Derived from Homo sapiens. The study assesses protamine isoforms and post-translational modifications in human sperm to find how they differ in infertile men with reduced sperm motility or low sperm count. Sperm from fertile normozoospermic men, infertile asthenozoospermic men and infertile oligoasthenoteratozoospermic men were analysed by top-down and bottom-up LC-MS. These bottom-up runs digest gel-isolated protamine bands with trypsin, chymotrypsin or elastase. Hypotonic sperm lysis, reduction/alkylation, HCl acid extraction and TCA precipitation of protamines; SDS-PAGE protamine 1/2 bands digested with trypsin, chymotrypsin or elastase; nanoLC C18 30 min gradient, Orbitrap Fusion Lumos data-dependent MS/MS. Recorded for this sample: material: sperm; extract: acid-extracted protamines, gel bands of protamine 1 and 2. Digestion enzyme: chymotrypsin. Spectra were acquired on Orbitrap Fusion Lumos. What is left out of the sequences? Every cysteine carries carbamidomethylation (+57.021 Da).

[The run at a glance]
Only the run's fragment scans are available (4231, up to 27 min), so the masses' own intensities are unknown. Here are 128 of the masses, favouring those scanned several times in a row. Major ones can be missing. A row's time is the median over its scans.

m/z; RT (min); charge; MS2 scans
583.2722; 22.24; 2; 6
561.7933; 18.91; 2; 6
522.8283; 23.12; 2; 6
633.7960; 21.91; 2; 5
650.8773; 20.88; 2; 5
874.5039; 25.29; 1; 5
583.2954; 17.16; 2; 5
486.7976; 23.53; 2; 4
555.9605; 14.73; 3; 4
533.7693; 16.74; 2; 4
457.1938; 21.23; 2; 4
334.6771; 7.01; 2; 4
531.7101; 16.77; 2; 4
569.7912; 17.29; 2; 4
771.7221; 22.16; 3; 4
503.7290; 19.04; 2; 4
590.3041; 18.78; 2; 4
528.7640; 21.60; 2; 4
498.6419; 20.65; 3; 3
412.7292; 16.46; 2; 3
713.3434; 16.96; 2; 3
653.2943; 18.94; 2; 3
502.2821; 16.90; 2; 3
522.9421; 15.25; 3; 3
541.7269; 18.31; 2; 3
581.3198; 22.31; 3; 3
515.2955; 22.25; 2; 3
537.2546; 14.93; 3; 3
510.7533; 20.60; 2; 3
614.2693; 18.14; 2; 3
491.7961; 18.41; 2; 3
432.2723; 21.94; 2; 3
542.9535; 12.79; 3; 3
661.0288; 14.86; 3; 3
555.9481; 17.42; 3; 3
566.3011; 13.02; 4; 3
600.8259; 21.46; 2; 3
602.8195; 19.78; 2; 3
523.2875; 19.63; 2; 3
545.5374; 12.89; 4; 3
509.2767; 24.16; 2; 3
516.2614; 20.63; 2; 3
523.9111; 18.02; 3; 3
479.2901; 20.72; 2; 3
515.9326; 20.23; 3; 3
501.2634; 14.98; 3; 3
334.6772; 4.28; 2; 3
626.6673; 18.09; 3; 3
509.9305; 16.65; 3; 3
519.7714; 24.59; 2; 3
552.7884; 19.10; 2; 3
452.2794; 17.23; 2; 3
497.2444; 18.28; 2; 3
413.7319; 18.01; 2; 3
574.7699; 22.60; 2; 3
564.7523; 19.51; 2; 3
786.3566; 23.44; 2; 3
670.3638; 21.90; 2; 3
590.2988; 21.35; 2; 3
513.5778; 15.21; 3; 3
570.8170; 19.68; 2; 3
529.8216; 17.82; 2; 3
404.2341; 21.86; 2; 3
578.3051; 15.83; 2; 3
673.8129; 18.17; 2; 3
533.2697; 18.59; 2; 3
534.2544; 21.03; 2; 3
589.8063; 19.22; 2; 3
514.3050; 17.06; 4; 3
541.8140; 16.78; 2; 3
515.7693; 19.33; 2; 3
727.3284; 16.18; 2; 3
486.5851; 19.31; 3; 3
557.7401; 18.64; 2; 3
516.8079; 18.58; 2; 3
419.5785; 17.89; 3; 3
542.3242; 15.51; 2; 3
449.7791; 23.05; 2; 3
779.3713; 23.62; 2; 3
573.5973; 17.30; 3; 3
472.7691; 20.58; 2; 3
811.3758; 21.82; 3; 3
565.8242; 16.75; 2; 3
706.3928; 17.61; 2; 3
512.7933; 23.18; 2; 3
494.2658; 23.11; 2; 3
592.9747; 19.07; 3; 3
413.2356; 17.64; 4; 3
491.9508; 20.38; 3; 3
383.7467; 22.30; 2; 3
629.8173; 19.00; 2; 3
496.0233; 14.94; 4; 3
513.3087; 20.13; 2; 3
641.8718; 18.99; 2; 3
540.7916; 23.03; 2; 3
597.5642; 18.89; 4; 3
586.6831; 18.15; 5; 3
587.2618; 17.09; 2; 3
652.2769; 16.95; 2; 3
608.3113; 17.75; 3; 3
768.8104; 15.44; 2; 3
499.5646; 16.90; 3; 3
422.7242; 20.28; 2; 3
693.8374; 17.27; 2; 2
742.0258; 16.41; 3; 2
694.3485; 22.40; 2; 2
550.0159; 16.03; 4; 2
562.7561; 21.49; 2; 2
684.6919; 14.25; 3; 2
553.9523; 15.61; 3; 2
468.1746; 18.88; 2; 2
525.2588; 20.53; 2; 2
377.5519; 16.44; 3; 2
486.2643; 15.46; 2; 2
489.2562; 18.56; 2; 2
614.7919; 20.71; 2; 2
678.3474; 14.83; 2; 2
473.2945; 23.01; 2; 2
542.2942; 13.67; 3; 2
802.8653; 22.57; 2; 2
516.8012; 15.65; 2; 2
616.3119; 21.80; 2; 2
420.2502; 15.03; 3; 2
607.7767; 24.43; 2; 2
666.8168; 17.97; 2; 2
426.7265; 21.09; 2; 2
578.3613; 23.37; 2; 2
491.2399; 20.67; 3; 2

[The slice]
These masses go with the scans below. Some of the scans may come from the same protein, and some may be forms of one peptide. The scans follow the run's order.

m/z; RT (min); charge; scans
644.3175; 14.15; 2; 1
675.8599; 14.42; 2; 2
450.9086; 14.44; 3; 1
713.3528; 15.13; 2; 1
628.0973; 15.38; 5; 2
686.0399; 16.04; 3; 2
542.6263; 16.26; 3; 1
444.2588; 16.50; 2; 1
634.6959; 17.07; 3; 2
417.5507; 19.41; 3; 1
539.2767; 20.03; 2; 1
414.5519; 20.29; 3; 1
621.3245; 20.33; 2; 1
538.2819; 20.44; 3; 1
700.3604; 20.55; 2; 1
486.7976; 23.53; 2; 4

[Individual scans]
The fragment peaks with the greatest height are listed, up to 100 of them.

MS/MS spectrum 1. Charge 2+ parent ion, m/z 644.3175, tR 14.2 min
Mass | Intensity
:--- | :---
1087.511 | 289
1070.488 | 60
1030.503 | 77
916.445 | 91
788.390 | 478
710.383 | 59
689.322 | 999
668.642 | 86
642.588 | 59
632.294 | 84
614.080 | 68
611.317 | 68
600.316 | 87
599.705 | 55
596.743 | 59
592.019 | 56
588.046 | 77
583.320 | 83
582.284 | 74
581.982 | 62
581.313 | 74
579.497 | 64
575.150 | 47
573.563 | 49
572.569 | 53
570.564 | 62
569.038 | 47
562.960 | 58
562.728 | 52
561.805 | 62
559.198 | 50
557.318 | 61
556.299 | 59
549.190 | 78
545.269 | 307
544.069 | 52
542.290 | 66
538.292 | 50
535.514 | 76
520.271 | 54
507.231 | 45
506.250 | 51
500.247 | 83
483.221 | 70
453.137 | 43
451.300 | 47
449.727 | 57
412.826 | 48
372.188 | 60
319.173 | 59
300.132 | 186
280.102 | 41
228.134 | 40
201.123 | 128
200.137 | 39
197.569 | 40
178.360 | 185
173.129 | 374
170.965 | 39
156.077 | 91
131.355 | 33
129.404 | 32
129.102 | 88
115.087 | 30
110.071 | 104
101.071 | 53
Peak assignments: 101.071 Q immonium, 173.129 a2, 200.137 internal-QV-CO, 201.123 b2, 228.134 internal-QV, 300.132 internal-GNQ, 319.173 y3, 372.188 b4, 449.727 y9-H2O^2+, 483.221 b5-NH3, 500.247 b5, 507.231 y10-NH3^2+, 545.269 y5, 582.284 b6-NH3, 632.294 y6, 689.322 y7, 788.390 y8, 916.445 y9, 1030.503 y10, 1070.488 y11-NH3, 1087.511 y11
Shortlist:
1. SIGNQVGSPESGR (0.99)
Protein: Acrosin-binding protein (ACRBP, Q8NEB7)

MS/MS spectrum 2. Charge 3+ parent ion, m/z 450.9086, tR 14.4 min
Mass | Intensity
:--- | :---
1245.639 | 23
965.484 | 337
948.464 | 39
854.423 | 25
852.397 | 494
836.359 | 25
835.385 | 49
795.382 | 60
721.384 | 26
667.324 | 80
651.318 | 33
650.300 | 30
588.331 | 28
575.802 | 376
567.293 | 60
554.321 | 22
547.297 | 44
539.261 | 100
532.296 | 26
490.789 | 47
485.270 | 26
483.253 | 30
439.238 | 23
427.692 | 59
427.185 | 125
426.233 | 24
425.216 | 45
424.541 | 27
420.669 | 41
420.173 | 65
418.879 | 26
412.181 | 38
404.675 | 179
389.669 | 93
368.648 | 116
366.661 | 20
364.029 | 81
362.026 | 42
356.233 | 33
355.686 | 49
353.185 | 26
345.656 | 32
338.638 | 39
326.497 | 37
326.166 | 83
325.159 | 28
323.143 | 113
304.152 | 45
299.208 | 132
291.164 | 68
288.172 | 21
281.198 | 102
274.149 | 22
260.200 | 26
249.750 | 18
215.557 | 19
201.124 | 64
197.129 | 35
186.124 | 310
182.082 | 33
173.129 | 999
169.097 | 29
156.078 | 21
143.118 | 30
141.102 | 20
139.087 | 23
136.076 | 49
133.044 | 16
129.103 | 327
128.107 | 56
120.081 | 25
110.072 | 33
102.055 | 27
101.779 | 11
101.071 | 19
Peak assignments: 101.071 Q immonium, 136.076 Y immonium, 173.129 a2, 182.082 y1, 186.124 internal-GK, 201.124 b2, 299.208 internal-IGK, 325.159 y5-H2O^2+, 356.233 internal-GKIG, 425.216 y3, 483.253 y9^2+, 539.261 y4, 547.297 y10^2+, 567.293 y11-NH3^2+, 575.802 y11^2+, 650.300 y5-NH3, 667.324 y5, 795.382 y7, 835.385 y8-NH3, 852.397 y8, 948.464 y9-NH3, 965.484 y9
Shortlist:
1. SIGKIGGAQNRSY (0.99)
Protein: Macrophage migration inhibitory factor (MIF, P14174)

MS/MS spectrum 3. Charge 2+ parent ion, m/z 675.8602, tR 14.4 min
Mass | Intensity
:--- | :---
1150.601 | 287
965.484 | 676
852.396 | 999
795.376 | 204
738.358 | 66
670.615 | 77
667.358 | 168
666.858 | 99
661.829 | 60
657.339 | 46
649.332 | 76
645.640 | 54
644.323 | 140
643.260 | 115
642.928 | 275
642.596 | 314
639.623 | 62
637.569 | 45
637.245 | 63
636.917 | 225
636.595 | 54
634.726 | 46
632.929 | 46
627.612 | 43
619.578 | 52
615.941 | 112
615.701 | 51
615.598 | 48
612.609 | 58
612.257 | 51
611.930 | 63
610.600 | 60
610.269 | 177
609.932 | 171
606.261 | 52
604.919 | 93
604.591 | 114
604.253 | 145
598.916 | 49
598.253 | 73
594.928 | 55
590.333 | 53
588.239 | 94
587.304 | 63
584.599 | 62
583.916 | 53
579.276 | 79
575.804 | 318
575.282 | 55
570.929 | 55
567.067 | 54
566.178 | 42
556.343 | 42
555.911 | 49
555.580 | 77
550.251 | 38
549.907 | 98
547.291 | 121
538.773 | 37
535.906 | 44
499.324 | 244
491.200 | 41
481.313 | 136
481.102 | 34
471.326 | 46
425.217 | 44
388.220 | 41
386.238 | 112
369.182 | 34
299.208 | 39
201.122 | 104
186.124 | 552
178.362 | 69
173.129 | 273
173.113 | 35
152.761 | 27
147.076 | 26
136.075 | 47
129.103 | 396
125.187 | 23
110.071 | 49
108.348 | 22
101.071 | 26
Same neutral mass as scan 2, at another charge and at about the same time. Recurring here: scan 2's b2, y3, y7, y8, y9, y10^2+ and y11^2+.
Peak assignments: 101.071 Q immonium, 136.075 Y immonium, 173.129 a2, 186.124 internal-GK, 201.122 b2, 299.208 internal-IGK, 386.238 b4, 425.217 y3, 471.326 a5, 481.313 b5-H2O, 499.324 b5, 538.773 y10-NH3^2+, 547.291 y10^2+, 556.343 b6, 575.804 y11^2+, 666.858 p-H2O^2+, 667.358 p-NH3^2+, 738.358 y6, 795.376 y7, 852.396 y8, 965.484 y9, 1150.601 y11
Shortlist:
1. SIGKIGGAQNRSY (0.99)
Protein: Macrophage migration inhibitory factor (MIF, P14174)

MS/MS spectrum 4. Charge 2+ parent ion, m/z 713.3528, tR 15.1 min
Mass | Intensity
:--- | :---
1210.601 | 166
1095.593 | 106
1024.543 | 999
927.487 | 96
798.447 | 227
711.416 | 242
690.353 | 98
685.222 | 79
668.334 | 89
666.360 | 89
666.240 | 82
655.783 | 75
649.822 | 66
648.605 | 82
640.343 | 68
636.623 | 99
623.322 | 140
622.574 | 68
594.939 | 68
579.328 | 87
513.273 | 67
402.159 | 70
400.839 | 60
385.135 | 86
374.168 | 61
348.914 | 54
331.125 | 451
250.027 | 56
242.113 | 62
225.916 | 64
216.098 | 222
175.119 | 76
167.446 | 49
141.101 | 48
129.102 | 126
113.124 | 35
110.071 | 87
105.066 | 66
Peak assignments: 175.119 y1, 216.098 b2, 331.125 b3, 374.168 a4, 385.135 b4-NH3, 402.159 b4, 711.416 y6, 798.447 y7, 927.487 y8, 1024.543 y9, 1095.593 y10, 1210.601 y11
Shortlist:
1. SQDAPESPPQTIR (0.99)
Protein: Spermatid maturation protein 1 (SPEM1, Q8N4L4)

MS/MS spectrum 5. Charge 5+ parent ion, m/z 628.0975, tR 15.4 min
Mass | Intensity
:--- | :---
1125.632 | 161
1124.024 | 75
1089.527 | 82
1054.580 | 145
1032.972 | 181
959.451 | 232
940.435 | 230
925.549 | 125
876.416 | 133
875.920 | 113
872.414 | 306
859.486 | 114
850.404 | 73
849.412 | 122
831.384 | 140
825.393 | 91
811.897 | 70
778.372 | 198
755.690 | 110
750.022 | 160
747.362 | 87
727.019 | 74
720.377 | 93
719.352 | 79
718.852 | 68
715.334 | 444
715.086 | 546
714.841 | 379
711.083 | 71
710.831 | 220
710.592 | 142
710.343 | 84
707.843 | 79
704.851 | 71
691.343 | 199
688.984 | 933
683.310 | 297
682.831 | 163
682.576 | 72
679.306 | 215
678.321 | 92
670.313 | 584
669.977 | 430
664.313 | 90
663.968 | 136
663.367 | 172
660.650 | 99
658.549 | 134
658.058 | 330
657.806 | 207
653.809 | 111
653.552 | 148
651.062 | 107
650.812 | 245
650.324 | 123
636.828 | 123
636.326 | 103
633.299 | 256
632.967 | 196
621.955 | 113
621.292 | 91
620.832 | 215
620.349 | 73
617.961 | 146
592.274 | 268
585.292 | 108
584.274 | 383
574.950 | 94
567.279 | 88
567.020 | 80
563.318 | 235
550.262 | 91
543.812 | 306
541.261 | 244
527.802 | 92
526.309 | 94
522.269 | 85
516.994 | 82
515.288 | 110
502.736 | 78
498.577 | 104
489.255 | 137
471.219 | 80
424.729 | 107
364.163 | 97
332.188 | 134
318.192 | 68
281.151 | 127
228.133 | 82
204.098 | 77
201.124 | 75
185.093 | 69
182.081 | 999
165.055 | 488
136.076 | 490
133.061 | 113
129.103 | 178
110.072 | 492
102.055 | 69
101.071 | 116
Peak assignments: 101.071 Q immonium, 102.055 E immonium, 110.072 H immonium, 136.076 Y immonium, 182.081 y1, 281.151 y2, 332.188 b5^2+, 364.163 internal-PEH, 424.729 b7^2+, 471.219 y8-H2O^2+, 489.255 b8^2+, 498.577 b13^3+, 526.309 b4, 541.261 b14^3+, 584.274 b15^3+, 592.274 internal-PEHVE, 650.324 b11^2+, 663.367 b5, 669.977 b17^3+, 670.313 b17^3+ iso1, 688.984 b18^3+, 691.343 internal-PEHVEV, 710.343 b12-NH3^2+, 718.852 b12^2+, 719.352 b12^2+ iso1, 747.362 b13^2+, 755.690 b20^3+, 872.414 y7, 875.920 b15^2+, 876.416 b15^2+ iso1, 940.435 b16^2+, 959.451 y8, 1032.972 b18^2+, 1089.527 b19^2+, 1124.024 b20-H2O^2+
Shortlist:
1. RQQLHGQEQGHHGQEEQGLSPEHVEVY (0.99)
Protein: Protamine-2 (PRM2, P04554)

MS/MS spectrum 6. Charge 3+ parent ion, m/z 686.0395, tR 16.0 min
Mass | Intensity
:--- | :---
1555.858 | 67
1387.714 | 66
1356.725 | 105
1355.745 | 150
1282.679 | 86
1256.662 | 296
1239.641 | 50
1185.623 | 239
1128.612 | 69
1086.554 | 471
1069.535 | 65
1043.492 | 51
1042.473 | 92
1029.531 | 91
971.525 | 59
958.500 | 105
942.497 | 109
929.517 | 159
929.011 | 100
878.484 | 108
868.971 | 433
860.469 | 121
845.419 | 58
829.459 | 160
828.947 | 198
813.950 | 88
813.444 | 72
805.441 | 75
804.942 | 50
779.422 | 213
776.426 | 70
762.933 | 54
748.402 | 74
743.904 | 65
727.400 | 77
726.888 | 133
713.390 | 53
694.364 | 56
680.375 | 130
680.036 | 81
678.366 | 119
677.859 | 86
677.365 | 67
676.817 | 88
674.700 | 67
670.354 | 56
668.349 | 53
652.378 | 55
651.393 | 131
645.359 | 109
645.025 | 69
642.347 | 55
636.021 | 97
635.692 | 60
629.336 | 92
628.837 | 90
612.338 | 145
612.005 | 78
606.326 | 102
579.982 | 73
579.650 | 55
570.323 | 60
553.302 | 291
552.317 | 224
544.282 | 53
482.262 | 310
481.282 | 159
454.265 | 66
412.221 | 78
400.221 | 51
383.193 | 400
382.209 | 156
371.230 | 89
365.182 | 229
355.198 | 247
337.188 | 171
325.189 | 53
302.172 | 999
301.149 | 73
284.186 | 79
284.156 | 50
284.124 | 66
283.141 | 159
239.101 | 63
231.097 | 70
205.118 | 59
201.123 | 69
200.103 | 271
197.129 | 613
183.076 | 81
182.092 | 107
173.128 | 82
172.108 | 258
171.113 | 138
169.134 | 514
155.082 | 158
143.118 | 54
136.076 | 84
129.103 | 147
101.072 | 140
Peak assignments: 101.072 a1, 143.118 internal-VA-CO, 169.134 internal-PV-CO, 171.113 internal-VA, 172.108 a2, 173.128 internal-TV-CO, 182.092 b2-H2O, 183.076 b2-NH3, 197.129 internal-PV, 200.103 b2, 201.123 internal-TV, 205.118 y2, 283.141 b3-H2O, 284.124 b3-NH3, 284.156 y3-H2O, 301.149 b3, 302.172 y3, 325.189 internal-QPV, 371.230 internal-ATVV, 382.209 b4-H2O, 383.193 b4-NH3, 400.221 b4, 412.221 y4-H2O, 481.282 b5-H2O, 482.262 b5-NH3, 552.317 b6-H2O, 553.302 b6-NH3, 570.323 b6, 651.393 b7-H2O, 652.378 b7-NH3, 680.036 p-H2O^3+, 680.375 p-NH3^3+, 694.364 y15^2+, 743.904 y16^2+, 748.402 b17-H2O^2+, 779.422 y17^2+, 804.942 b18-H2O^2+, 805.441 b18-NH3^2+, 813.444 b9, 813.950 b18^2+, 828.947 y18^2+, 868.971 b19-H2O^2+, 878.484 y19^2+, 929.011 y20^2+, 929.517 y20^2+ iso1, 971.525 y10, 1387.714 y15
Shortlist:
1. QATVVAVGSGSKGKGGEIQPVS (0.99)
Protein: 10 kDa heat shock protein, mitochondrial (HSPE1, P61604)

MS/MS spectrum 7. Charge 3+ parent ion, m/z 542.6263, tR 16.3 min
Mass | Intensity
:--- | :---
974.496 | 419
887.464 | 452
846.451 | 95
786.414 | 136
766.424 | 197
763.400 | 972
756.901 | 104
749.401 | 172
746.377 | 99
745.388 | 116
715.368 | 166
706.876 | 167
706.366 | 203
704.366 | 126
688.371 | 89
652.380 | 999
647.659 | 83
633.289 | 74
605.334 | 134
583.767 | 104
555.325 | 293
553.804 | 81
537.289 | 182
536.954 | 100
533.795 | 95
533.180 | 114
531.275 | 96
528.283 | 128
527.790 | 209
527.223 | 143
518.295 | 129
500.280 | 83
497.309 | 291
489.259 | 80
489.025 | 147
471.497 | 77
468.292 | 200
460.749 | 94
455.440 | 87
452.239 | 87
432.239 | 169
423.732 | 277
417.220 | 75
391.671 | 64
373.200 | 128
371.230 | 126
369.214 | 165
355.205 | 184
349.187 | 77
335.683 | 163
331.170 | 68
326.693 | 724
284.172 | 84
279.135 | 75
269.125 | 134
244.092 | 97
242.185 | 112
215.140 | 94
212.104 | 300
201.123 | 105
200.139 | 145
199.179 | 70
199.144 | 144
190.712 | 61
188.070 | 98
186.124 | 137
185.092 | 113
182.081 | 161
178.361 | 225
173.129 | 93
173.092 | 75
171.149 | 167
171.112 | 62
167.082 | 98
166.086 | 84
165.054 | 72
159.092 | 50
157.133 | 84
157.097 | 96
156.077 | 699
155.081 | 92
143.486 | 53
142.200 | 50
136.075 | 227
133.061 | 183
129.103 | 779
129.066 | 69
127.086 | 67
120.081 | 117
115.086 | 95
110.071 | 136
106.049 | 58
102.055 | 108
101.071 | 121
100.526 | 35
Peak assignments: 102.055 E immonium, 110.071 H immonium, 120.081 F immonium, 127.086 internal-GP-CO, 155.081 internal-GP, 156.077 y1, 157.097 internal-PS-CO, 167.082 internal-PS-H2O, 173.129 internal-SI-CO, 185.092 internal-PS, 200.139 internal-AK, 201.123 internal-SI, 212.104 internal-PN, 242.185 b2, 269.125 internal-GPN, 284.172 y2, 326.693 y6^2+, 355.205 y3, 369.214 internal-PSIA, 371.230 b3, 373.200 b7-H2O^2+, 423.732 y8-NH3^2+, 432.239 y8^2+, 452.239 y9-NH3^2+, 460.749 y9^2+, 468.292 y4, 497.309 internal-PSIAK, 500.280 b4-H2O, 518.295 b4, 536.954 p-NH3^3+, 537.289 p-NH3^3+ iso1, 555.325 y5, 605.334 b5, 652.380 y6, 688.371 b6-H2O, 706.366 b6, 745.388 b7-H2O, 746.377 b7-NH3, 749.401 y14^2+, 763.400 b7, 766.424 y7, 846.451 y8-NH3, 974.496 b9
Shortlist:
1. KLEFSTGPNPSIAKH (0.99)
Protein: Protein-glutamine gamma-glutamyltransferase 4 (TGM4, P49221)

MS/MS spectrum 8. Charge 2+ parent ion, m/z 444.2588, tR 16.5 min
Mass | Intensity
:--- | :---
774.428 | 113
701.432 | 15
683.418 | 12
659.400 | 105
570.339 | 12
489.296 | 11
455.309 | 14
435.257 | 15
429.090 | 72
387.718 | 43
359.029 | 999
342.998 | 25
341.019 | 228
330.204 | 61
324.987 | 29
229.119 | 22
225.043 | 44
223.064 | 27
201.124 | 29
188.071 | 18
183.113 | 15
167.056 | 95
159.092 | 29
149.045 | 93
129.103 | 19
Peak assignments: 159.092 W immonium, 201.124 a2, 229.119 b2, 330.204 y5^2+, 387.718 y6^2+, 435.257 p-H2O^2+, 455.309 internal-GIRK, 489.296 y3, 659.400 y5, 683.418 b6, 774.428 y6
Shortlist:
1. LDGIRKW (0.90)
2. LDRKGLW (0.05)
Protein: Cytochrome b-c1 complex subunit 7 (UQCRB, P14927)

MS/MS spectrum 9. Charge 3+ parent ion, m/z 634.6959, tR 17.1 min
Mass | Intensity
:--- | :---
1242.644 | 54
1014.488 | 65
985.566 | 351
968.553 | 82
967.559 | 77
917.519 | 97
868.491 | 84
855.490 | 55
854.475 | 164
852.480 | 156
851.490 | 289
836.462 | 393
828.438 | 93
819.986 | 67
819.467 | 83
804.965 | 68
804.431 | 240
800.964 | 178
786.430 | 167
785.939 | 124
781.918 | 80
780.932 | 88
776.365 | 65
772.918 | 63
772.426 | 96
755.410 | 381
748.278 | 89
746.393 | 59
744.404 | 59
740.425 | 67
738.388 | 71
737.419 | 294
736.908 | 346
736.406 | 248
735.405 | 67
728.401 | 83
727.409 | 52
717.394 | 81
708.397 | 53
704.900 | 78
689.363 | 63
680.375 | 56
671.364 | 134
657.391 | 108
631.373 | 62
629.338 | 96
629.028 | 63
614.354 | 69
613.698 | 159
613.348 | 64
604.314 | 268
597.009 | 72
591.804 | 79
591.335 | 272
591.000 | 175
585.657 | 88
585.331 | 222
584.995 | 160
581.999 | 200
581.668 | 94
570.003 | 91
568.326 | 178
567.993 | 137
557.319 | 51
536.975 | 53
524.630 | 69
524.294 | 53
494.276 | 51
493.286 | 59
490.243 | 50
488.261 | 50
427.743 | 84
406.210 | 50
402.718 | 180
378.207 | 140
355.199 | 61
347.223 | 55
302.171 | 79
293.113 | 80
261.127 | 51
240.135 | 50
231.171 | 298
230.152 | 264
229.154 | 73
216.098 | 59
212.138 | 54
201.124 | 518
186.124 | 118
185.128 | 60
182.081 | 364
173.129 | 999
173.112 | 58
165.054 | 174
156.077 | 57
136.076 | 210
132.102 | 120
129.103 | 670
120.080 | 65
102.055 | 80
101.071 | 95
Peak assignments: 101.071 Q immonium, 102.055 E immonium, 132.102 y1, 173.129 a2, 201.124 b2, 231.171 y2, 302.171 b3, 355.199 internal-PEK, 402.718 b8^2+, 493.286 y9^2+, 567.993 y16^3+, 568.326 y16^3+ iso1, 614.354 y6-NH3, 629.028 p-NH3^3+, 631.373 y6, 657.391 b7, 671.364 b13-NH3^2+, 708.397 y13^2+, 728.401 y14-NH3^2+, 736.908 y14^2+, 740.425 b8-CH4SO, 772.426 b15^2+, 786.430 b8-H2O, 800.964 y15^2+, 804.431 b8, 836.462 b16^2+, 851.490 y16^2+, 917.519 b9, 967.559 y9-H2O, 968.553 y9-NH3, 985.566 y9
Shortlist:
1. TVTKGGIM(+15.99)LPEKSQGKVL (0.99)
Protein: 10 kDa heat shock protein, mitochondrial (HSPE1, P61604)

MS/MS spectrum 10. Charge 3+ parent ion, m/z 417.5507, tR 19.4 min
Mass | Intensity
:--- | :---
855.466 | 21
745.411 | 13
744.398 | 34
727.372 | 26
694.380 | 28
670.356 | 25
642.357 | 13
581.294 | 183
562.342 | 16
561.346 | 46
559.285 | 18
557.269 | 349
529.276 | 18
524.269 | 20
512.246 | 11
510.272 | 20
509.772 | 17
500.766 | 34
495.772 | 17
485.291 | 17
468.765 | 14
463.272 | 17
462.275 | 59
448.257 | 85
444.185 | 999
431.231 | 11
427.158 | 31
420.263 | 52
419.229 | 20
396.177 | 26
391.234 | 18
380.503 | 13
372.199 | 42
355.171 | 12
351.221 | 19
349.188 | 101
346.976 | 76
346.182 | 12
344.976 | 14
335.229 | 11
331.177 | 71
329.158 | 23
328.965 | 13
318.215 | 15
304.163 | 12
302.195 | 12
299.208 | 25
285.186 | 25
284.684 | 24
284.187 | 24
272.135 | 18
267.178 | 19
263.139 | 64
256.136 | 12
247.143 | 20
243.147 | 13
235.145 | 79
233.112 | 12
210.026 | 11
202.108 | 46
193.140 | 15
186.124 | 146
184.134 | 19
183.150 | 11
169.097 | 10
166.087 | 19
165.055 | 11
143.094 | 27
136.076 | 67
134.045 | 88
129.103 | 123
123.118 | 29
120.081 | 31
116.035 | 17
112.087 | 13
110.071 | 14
Peak assignments: 112.087 R-NH3 immonium, 116.035 y1-H2O, 134.045 y1, 136.076 Y immonium, 186.124 internal-GK, 233.112 y2, 235.145 internal-YV-CO, 263.139 internal-YV, 272.135 b2, 299.208 internal-LGK, 329.158 b3, 349.188 internal-GKY, 391.234 internal-KYV, 396.177 y3, 419.229 b8-H2O^2+, 427.158 b4-NH3, 444.185 b4, 448.257 internal-GKYV, 462.275 internal-LGKY, 500.766 b9-H2O^2+, 509.772 b9^2+, 510.272 b9^2+ iso1, 524.269 y4, 529.276 a5, 557.269 b5, 581.294 y5, 642.357 a6, 670.356 b6, 694.380 y6, 727.372 b7, 855.466 b8
Shortlist:
1. RDGDILGKYVD (0.99)
Protein: 10 kDa heat shock protein, mitochondrial (HSPE1, P61604)

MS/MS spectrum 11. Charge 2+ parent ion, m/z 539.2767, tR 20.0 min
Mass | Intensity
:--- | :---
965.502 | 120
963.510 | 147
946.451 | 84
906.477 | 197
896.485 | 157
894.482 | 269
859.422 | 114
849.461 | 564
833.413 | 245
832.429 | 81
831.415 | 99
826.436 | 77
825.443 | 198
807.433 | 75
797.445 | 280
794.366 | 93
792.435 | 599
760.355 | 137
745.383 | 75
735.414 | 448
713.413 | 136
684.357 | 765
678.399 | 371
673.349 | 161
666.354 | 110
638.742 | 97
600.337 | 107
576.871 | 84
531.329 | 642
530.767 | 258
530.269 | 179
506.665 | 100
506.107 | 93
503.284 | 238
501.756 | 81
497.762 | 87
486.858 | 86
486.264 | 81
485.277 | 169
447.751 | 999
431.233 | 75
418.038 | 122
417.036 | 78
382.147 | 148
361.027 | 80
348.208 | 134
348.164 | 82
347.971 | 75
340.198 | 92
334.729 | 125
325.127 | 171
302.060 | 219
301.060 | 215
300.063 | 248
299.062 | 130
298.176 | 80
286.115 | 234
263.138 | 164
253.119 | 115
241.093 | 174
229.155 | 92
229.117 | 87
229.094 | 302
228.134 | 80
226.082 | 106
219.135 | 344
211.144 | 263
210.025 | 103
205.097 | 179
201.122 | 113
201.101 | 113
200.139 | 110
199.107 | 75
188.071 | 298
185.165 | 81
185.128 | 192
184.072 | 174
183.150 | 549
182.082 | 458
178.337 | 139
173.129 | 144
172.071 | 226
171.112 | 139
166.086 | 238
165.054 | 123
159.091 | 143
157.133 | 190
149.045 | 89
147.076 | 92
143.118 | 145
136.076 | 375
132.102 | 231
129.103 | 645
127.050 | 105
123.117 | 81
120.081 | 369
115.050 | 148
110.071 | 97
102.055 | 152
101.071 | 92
Peak assignments: 115.050 b2, 120.081 F immonium, 132.102 y1, 172.071 b3, 201.101 a4, 201.122 y2-H2O, 219.135 y2, 229.094 b4, 286.115 b5, 325.127 b6-H2O, 382.147 b7-H2O, 501.756 y12-H2O^2+, 530.269 p-H2O^2+, 530.767 p-NH3^2+, 531.329 y5, 678.399 y6, 735.414 y7, 760.355 b10, 792.435 y8, 832.429 y9-NH3, 849.461 y9, 859.422 b11, 906.477 y10, 946.451 b12, 963.510 y11
Shortlist:
1. GGGGGGGFGRVSL (0.99)
Protein: Keratin, type II cytoskeletal 5 (KRT5, P13647) (or a close relative), a common contaminant

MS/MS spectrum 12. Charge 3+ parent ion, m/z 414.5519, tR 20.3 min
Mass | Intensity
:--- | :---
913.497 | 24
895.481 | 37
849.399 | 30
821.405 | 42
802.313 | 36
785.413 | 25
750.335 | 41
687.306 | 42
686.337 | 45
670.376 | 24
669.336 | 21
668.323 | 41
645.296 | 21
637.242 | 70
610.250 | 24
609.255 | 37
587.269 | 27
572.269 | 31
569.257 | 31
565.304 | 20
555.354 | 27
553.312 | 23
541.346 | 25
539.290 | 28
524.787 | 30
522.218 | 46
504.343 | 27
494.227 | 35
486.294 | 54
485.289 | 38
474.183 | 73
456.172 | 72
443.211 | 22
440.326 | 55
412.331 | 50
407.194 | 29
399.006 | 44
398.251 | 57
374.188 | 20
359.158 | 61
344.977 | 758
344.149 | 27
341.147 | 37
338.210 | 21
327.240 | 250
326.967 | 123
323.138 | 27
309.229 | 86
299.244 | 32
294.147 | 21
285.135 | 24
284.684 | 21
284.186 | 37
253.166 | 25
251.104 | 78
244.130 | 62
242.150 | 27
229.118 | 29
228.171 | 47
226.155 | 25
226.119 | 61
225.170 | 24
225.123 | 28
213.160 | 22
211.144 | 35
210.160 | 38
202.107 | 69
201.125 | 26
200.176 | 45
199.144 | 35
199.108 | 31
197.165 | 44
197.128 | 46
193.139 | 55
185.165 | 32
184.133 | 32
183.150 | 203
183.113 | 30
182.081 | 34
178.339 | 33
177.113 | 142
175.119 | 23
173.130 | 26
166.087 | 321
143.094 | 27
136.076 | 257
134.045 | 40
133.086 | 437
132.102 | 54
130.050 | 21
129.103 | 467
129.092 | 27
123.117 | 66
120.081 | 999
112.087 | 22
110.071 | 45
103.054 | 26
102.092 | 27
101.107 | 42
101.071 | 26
Peak assignments: 101.107 a1, 120.081 F immonium, 136.076 Y immonium, 166.087 y1, 200.176 a2, 210.160 b2-H2O, 211.144 b2-NH3, 228.171 b2, 299.244 a3, 309.229 b3-H2O, 327.240 b3, 344.149 y5^2+, 359.158 internal-DDK, 407.194 internal-KDY, 412.331 a4, 440.326 b4, 474.183 internal-DDKD, 522.218 internal-DKDY, 555.354 b5, 572.269 y4, 670.376 b6, 687.306 y5, 802.313 y6, 895.481 b8-H2O, 913.497 b8
Shortlist:
1. KVVLDDKDYF (0.99)
Protein: 10 kDa heat shock protein, mitochondrial (HSPE1, P61604)

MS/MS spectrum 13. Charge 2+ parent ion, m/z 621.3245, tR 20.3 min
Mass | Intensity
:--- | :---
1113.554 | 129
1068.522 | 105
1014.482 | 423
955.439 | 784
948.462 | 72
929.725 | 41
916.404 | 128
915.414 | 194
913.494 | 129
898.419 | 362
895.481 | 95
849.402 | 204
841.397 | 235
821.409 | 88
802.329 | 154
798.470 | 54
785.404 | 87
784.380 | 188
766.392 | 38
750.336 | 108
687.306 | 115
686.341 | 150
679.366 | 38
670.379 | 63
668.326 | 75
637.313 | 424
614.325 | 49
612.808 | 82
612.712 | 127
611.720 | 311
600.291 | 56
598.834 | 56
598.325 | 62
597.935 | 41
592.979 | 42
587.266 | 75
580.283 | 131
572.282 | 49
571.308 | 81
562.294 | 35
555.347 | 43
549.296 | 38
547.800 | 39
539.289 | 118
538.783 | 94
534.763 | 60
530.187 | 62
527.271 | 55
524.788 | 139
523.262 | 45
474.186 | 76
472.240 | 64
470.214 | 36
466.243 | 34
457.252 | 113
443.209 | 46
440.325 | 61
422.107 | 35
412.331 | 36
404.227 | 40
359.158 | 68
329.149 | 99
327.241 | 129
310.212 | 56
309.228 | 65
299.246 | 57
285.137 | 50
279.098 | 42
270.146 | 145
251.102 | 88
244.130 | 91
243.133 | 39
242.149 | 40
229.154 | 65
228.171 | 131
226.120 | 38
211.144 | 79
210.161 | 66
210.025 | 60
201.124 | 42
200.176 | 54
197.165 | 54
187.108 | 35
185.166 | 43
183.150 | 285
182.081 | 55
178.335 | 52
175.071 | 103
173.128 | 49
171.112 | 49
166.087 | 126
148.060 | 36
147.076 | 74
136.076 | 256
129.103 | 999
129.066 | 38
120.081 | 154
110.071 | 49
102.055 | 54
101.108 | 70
The same neutral mass as scan 12, at another charge and at about the same time. The peaks in common include scan 12's b4, b5, b6, b8, y1, y4, y5 and y6.
Peak assignments: 101.108 a1, 120.081 F immonium, 136.076 Y immonium, 166.087 y1, 200.176 a2, 210.161 b2-H2O, 211.144 b2-NH3, 228.171 b2, 299.246 a3, 309.228 b3-H2O, 310.212 b3-NH3, 327.241 b3, 329.149 y2, 359.158 internal-DDK, 412.331 a4, 440.325 b4, 457.252 b8^2+, 472.240 internal-LDDK, 474.186 internal-DDKD, 538.783 b9^2+, 539.289 b9^2+ iso1, 555.347 b5, 572.282 y4, 612.808 p-NH3^2+, 670.379 b6, 687.306 y5, 798.470 b7, 802.329 y6, 895.481 b8-H2O, 913.494 b8, 915.414 y7, 1014.482 y8, 1113.554 y9
Shortlist:
1. KVVLDDKDYF (0.99)
Protein: 10 kDa heat shock protein, mitochondrial (HSPE1, P61604)

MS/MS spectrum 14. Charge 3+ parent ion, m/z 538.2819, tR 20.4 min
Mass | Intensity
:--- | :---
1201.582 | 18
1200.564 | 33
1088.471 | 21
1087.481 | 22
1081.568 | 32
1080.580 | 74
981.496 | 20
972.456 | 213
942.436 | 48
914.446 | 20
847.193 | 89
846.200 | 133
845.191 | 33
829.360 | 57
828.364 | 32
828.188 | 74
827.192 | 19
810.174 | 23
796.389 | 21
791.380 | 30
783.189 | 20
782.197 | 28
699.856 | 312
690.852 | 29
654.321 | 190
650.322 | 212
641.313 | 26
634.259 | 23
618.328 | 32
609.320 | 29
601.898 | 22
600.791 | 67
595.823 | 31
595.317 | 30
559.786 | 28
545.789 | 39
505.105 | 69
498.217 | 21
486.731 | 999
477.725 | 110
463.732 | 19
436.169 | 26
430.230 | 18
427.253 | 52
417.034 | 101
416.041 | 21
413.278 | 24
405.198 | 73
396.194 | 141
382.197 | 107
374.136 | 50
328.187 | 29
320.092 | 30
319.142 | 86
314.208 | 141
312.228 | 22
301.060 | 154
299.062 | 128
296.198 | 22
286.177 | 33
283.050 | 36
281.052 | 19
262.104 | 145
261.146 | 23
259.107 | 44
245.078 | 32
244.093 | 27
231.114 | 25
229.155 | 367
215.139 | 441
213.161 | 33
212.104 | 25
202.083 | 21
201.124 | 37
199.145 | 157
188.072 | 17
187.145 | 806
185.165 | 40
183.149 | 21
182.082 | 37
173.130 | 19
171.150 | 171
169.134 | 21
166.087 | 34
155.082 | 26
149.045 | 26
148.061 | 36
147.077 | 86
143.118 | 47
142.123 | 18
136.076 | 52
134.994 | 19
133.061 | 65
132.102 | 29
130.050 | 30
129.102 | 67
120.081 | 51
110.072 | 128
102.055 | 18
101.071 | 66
Peak assignments: 110.072 H immonium, 136.076 Y immonium, 171.150 internal-VV-CO, 182.082 y1, 185.165 internal-LV-CO, 187.145 a2, 199.145 internal-VV, 213.161 internal-LV, 215.139 b2, 296.198 b3-H2O, 312.228 internal-LVV, 314.208 b3, 319.142 y2, 328.187 internal-VLD, 413.278 b4, 427.253 internal-VVLD, 477.725 y8-H2O^2+, 486.731 y8^2+, 600.791 y10^2+, 641.313 y11-H2O^2+, 650.322 y11^2+, 654.321 internal-PRTPSD, 690.852 y12-H2O^2+, 699.856 y12^2+, 972.456 y8, 1087.481 y9, 1200.564 y10
Shortlist:
1. TLVVLDPRTPSDHY (0.99)
Protein: Protein-glutamine gamma-glutamyltransferase 4 (TGM4, P49221)

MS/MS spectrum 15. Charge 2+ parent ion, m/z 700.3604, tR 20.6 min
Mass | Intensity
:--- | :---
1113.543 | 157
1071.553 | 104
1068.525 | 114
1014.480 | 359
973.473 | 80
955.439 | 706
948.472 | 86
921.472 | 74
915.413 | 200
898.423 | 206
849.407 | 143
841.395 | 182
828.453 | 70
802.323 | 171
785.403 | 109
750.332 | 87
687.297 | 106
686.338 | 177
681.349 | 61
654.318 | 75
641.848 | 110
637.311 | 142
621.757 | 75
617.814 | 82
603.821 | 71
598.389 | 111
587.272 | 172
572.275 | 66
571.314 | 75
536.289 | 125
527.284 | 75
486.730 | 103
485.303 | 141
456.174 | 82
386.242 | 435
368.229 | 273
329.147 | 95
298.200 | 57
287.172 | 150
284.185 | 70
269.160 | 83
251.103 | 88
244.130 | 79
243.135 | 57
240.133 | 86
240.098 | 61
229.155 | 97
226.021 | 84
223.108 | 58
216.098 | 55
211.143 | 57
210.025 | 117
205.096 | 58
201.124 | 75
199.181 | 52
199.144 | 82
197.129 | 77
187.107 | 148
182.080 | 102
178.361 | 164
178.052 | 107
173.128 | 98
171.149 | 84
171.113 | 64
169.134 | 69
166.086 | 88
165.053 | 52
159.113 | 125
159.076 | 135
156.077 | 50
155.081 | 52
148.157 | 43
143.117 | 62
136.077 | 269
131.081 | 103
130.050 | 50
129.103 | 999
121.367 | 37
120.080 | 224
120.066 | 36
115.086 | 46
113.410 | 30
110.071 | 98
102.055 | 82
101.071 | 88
Against scan 13, this peptide measures about 158.07 Da heavier. The peaks in common include that scan's y1, y2, y4, y5, y6, y7, y8 and y9. Moved by the same mass: scan 13's b2 to 386.242 (b4 here), b3 to 485.303 (b5 here), b4 to 598.389 (b6 here), b6 to 828.453 (b8 here), b8 to 1071.553 (b10 here).
Peak assignments: 120.080 F immonium, 131.081 a2, 136.077 Y immonium, 159.076 b2, 166.086 y1, 269.160 b3-H2O, 287.172 b3, 329.147 y2, 368.229 b4-H2O, 386.242 b4, 485.303 b5, 527.284 b10-H2O^2+, 536.289 b10^2+, 572.275 y4, 598.389 b6, 617.814 b11^2+, 687.297 y5, 802.323 y6, 828.453 b8, 915.413 y7, 1014.480 y8, 1071.553 b10, 1113.543 y9
Shortlist:
1. GTKVVLDDKDYF (0.99)
Protein: 10 kDa heat shock protein, mitochondrial (HSPE1, P61604)

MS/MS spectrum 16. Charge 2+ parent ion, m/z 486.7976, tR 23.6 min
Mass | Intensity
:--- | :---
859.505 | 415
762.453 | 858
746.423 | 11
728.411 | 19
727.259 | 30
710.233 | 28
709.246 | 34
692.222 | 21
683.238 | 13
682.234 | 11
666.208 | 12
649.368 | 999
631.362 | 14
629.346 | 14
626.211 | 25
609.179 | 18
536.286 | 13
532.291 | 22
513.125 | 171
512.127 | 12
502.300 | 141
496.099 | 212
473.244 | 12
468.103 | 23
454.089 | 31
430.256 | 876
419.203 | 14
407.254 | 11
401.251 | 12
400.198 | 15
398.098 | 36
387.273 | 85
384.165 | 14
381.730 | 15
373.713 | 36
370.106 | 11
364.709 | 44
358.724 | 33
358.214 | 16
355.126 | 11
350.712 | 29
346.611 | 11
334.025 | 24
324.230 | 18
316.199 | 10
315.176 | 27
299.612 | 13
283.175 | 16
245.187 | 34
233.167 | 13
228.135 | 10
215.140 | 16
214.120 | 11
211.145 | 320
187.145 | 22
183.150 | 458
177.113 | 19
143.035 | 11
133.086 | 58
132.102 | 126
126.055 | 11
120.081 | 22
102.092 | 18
Peak assignments: 120.081 F immonium, 132.102 y1, 183.150 a2, 211.145 b2, 324.230 b3, 358.214 internal-PLF, 381.730 y6^2+, 387.273 y3, 419.203 internal-FDR, 430.256 y7^2+, 473.244 internal-PLFD, 502.300 y4, 532.291 internal-LFDR, 629.346 internal-PLFDR, 631.362 y5-H2O, 649.368 y5, 728.411 internal-PLFDRV, 762.453 y6, 859.505 y7
Shortlist:
1. LPLFDRVL (0.99)
Protein: 10 kDa heat shock protein, mitochondrial (HSPE1, P61604)

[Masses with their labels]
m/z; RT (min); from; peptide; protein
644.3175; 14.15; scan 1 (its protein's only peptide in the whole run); SIGNQVGSPESGR; ACRBP (rests on one peptide)
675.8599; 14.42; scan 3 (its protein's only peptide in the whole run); SIGKIGGAQNRSY; MIF (rests on one peptide)
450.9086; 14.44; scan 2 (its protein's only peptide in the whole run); SIGKIGGAQNRSY; MIF (rests on one peptide)
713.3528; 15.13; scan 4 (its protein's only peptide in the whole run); SQDAPESPPQTIR; SPEM1 (rests on one peptide)
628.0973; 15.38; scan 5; RQQLHGQEQGHHGQEEQGLSPEHVEVY; PRM2
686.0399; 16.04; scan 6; QATVVAVGSGSKGKGGEIQPVS; HSPE1
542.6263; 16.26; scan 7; KLEFSTGPNPSIAKH; TGM4
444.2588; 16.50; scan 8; LDGIRKW; UQCRB
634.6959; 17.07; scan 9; TVTKGGIM(+15.99)LPEKSQGKVL; HSPE1
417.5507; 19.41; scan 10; RDGDILGKYVD; HSPE1
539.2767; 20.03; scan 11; GGGGGGGFGRVSL; KRT5 (or a close relative), a contaminant
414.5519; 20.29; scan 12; KVVLDDKDYF; HSPE1
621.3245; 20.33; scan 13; KVVLDDKDYF; HSPE1
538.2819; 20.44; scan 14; TLVVLDPRTPSDHY; TGM4
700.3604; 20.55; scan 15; GTKVVLDDKDYF; HSPE1
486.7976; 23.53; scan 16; LPLFDRVL; HSPE1

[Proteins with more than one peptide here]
- Scans 6, 9, 10, 12, 13, 15 and 16: 6 peptides of 10 kDa heat shock protein, mitochondrial (HSPE1, P61604). These scans cover residues 10-17, 25-64, 78-89 and 92-102 of its 102 residues.
- Scans 7 and 14: 2 peptides of Protein-glutamine gamma-glutamyltransferase 4 (TGM4, P49221). These scans cover residues 59-87 of its 684 residues.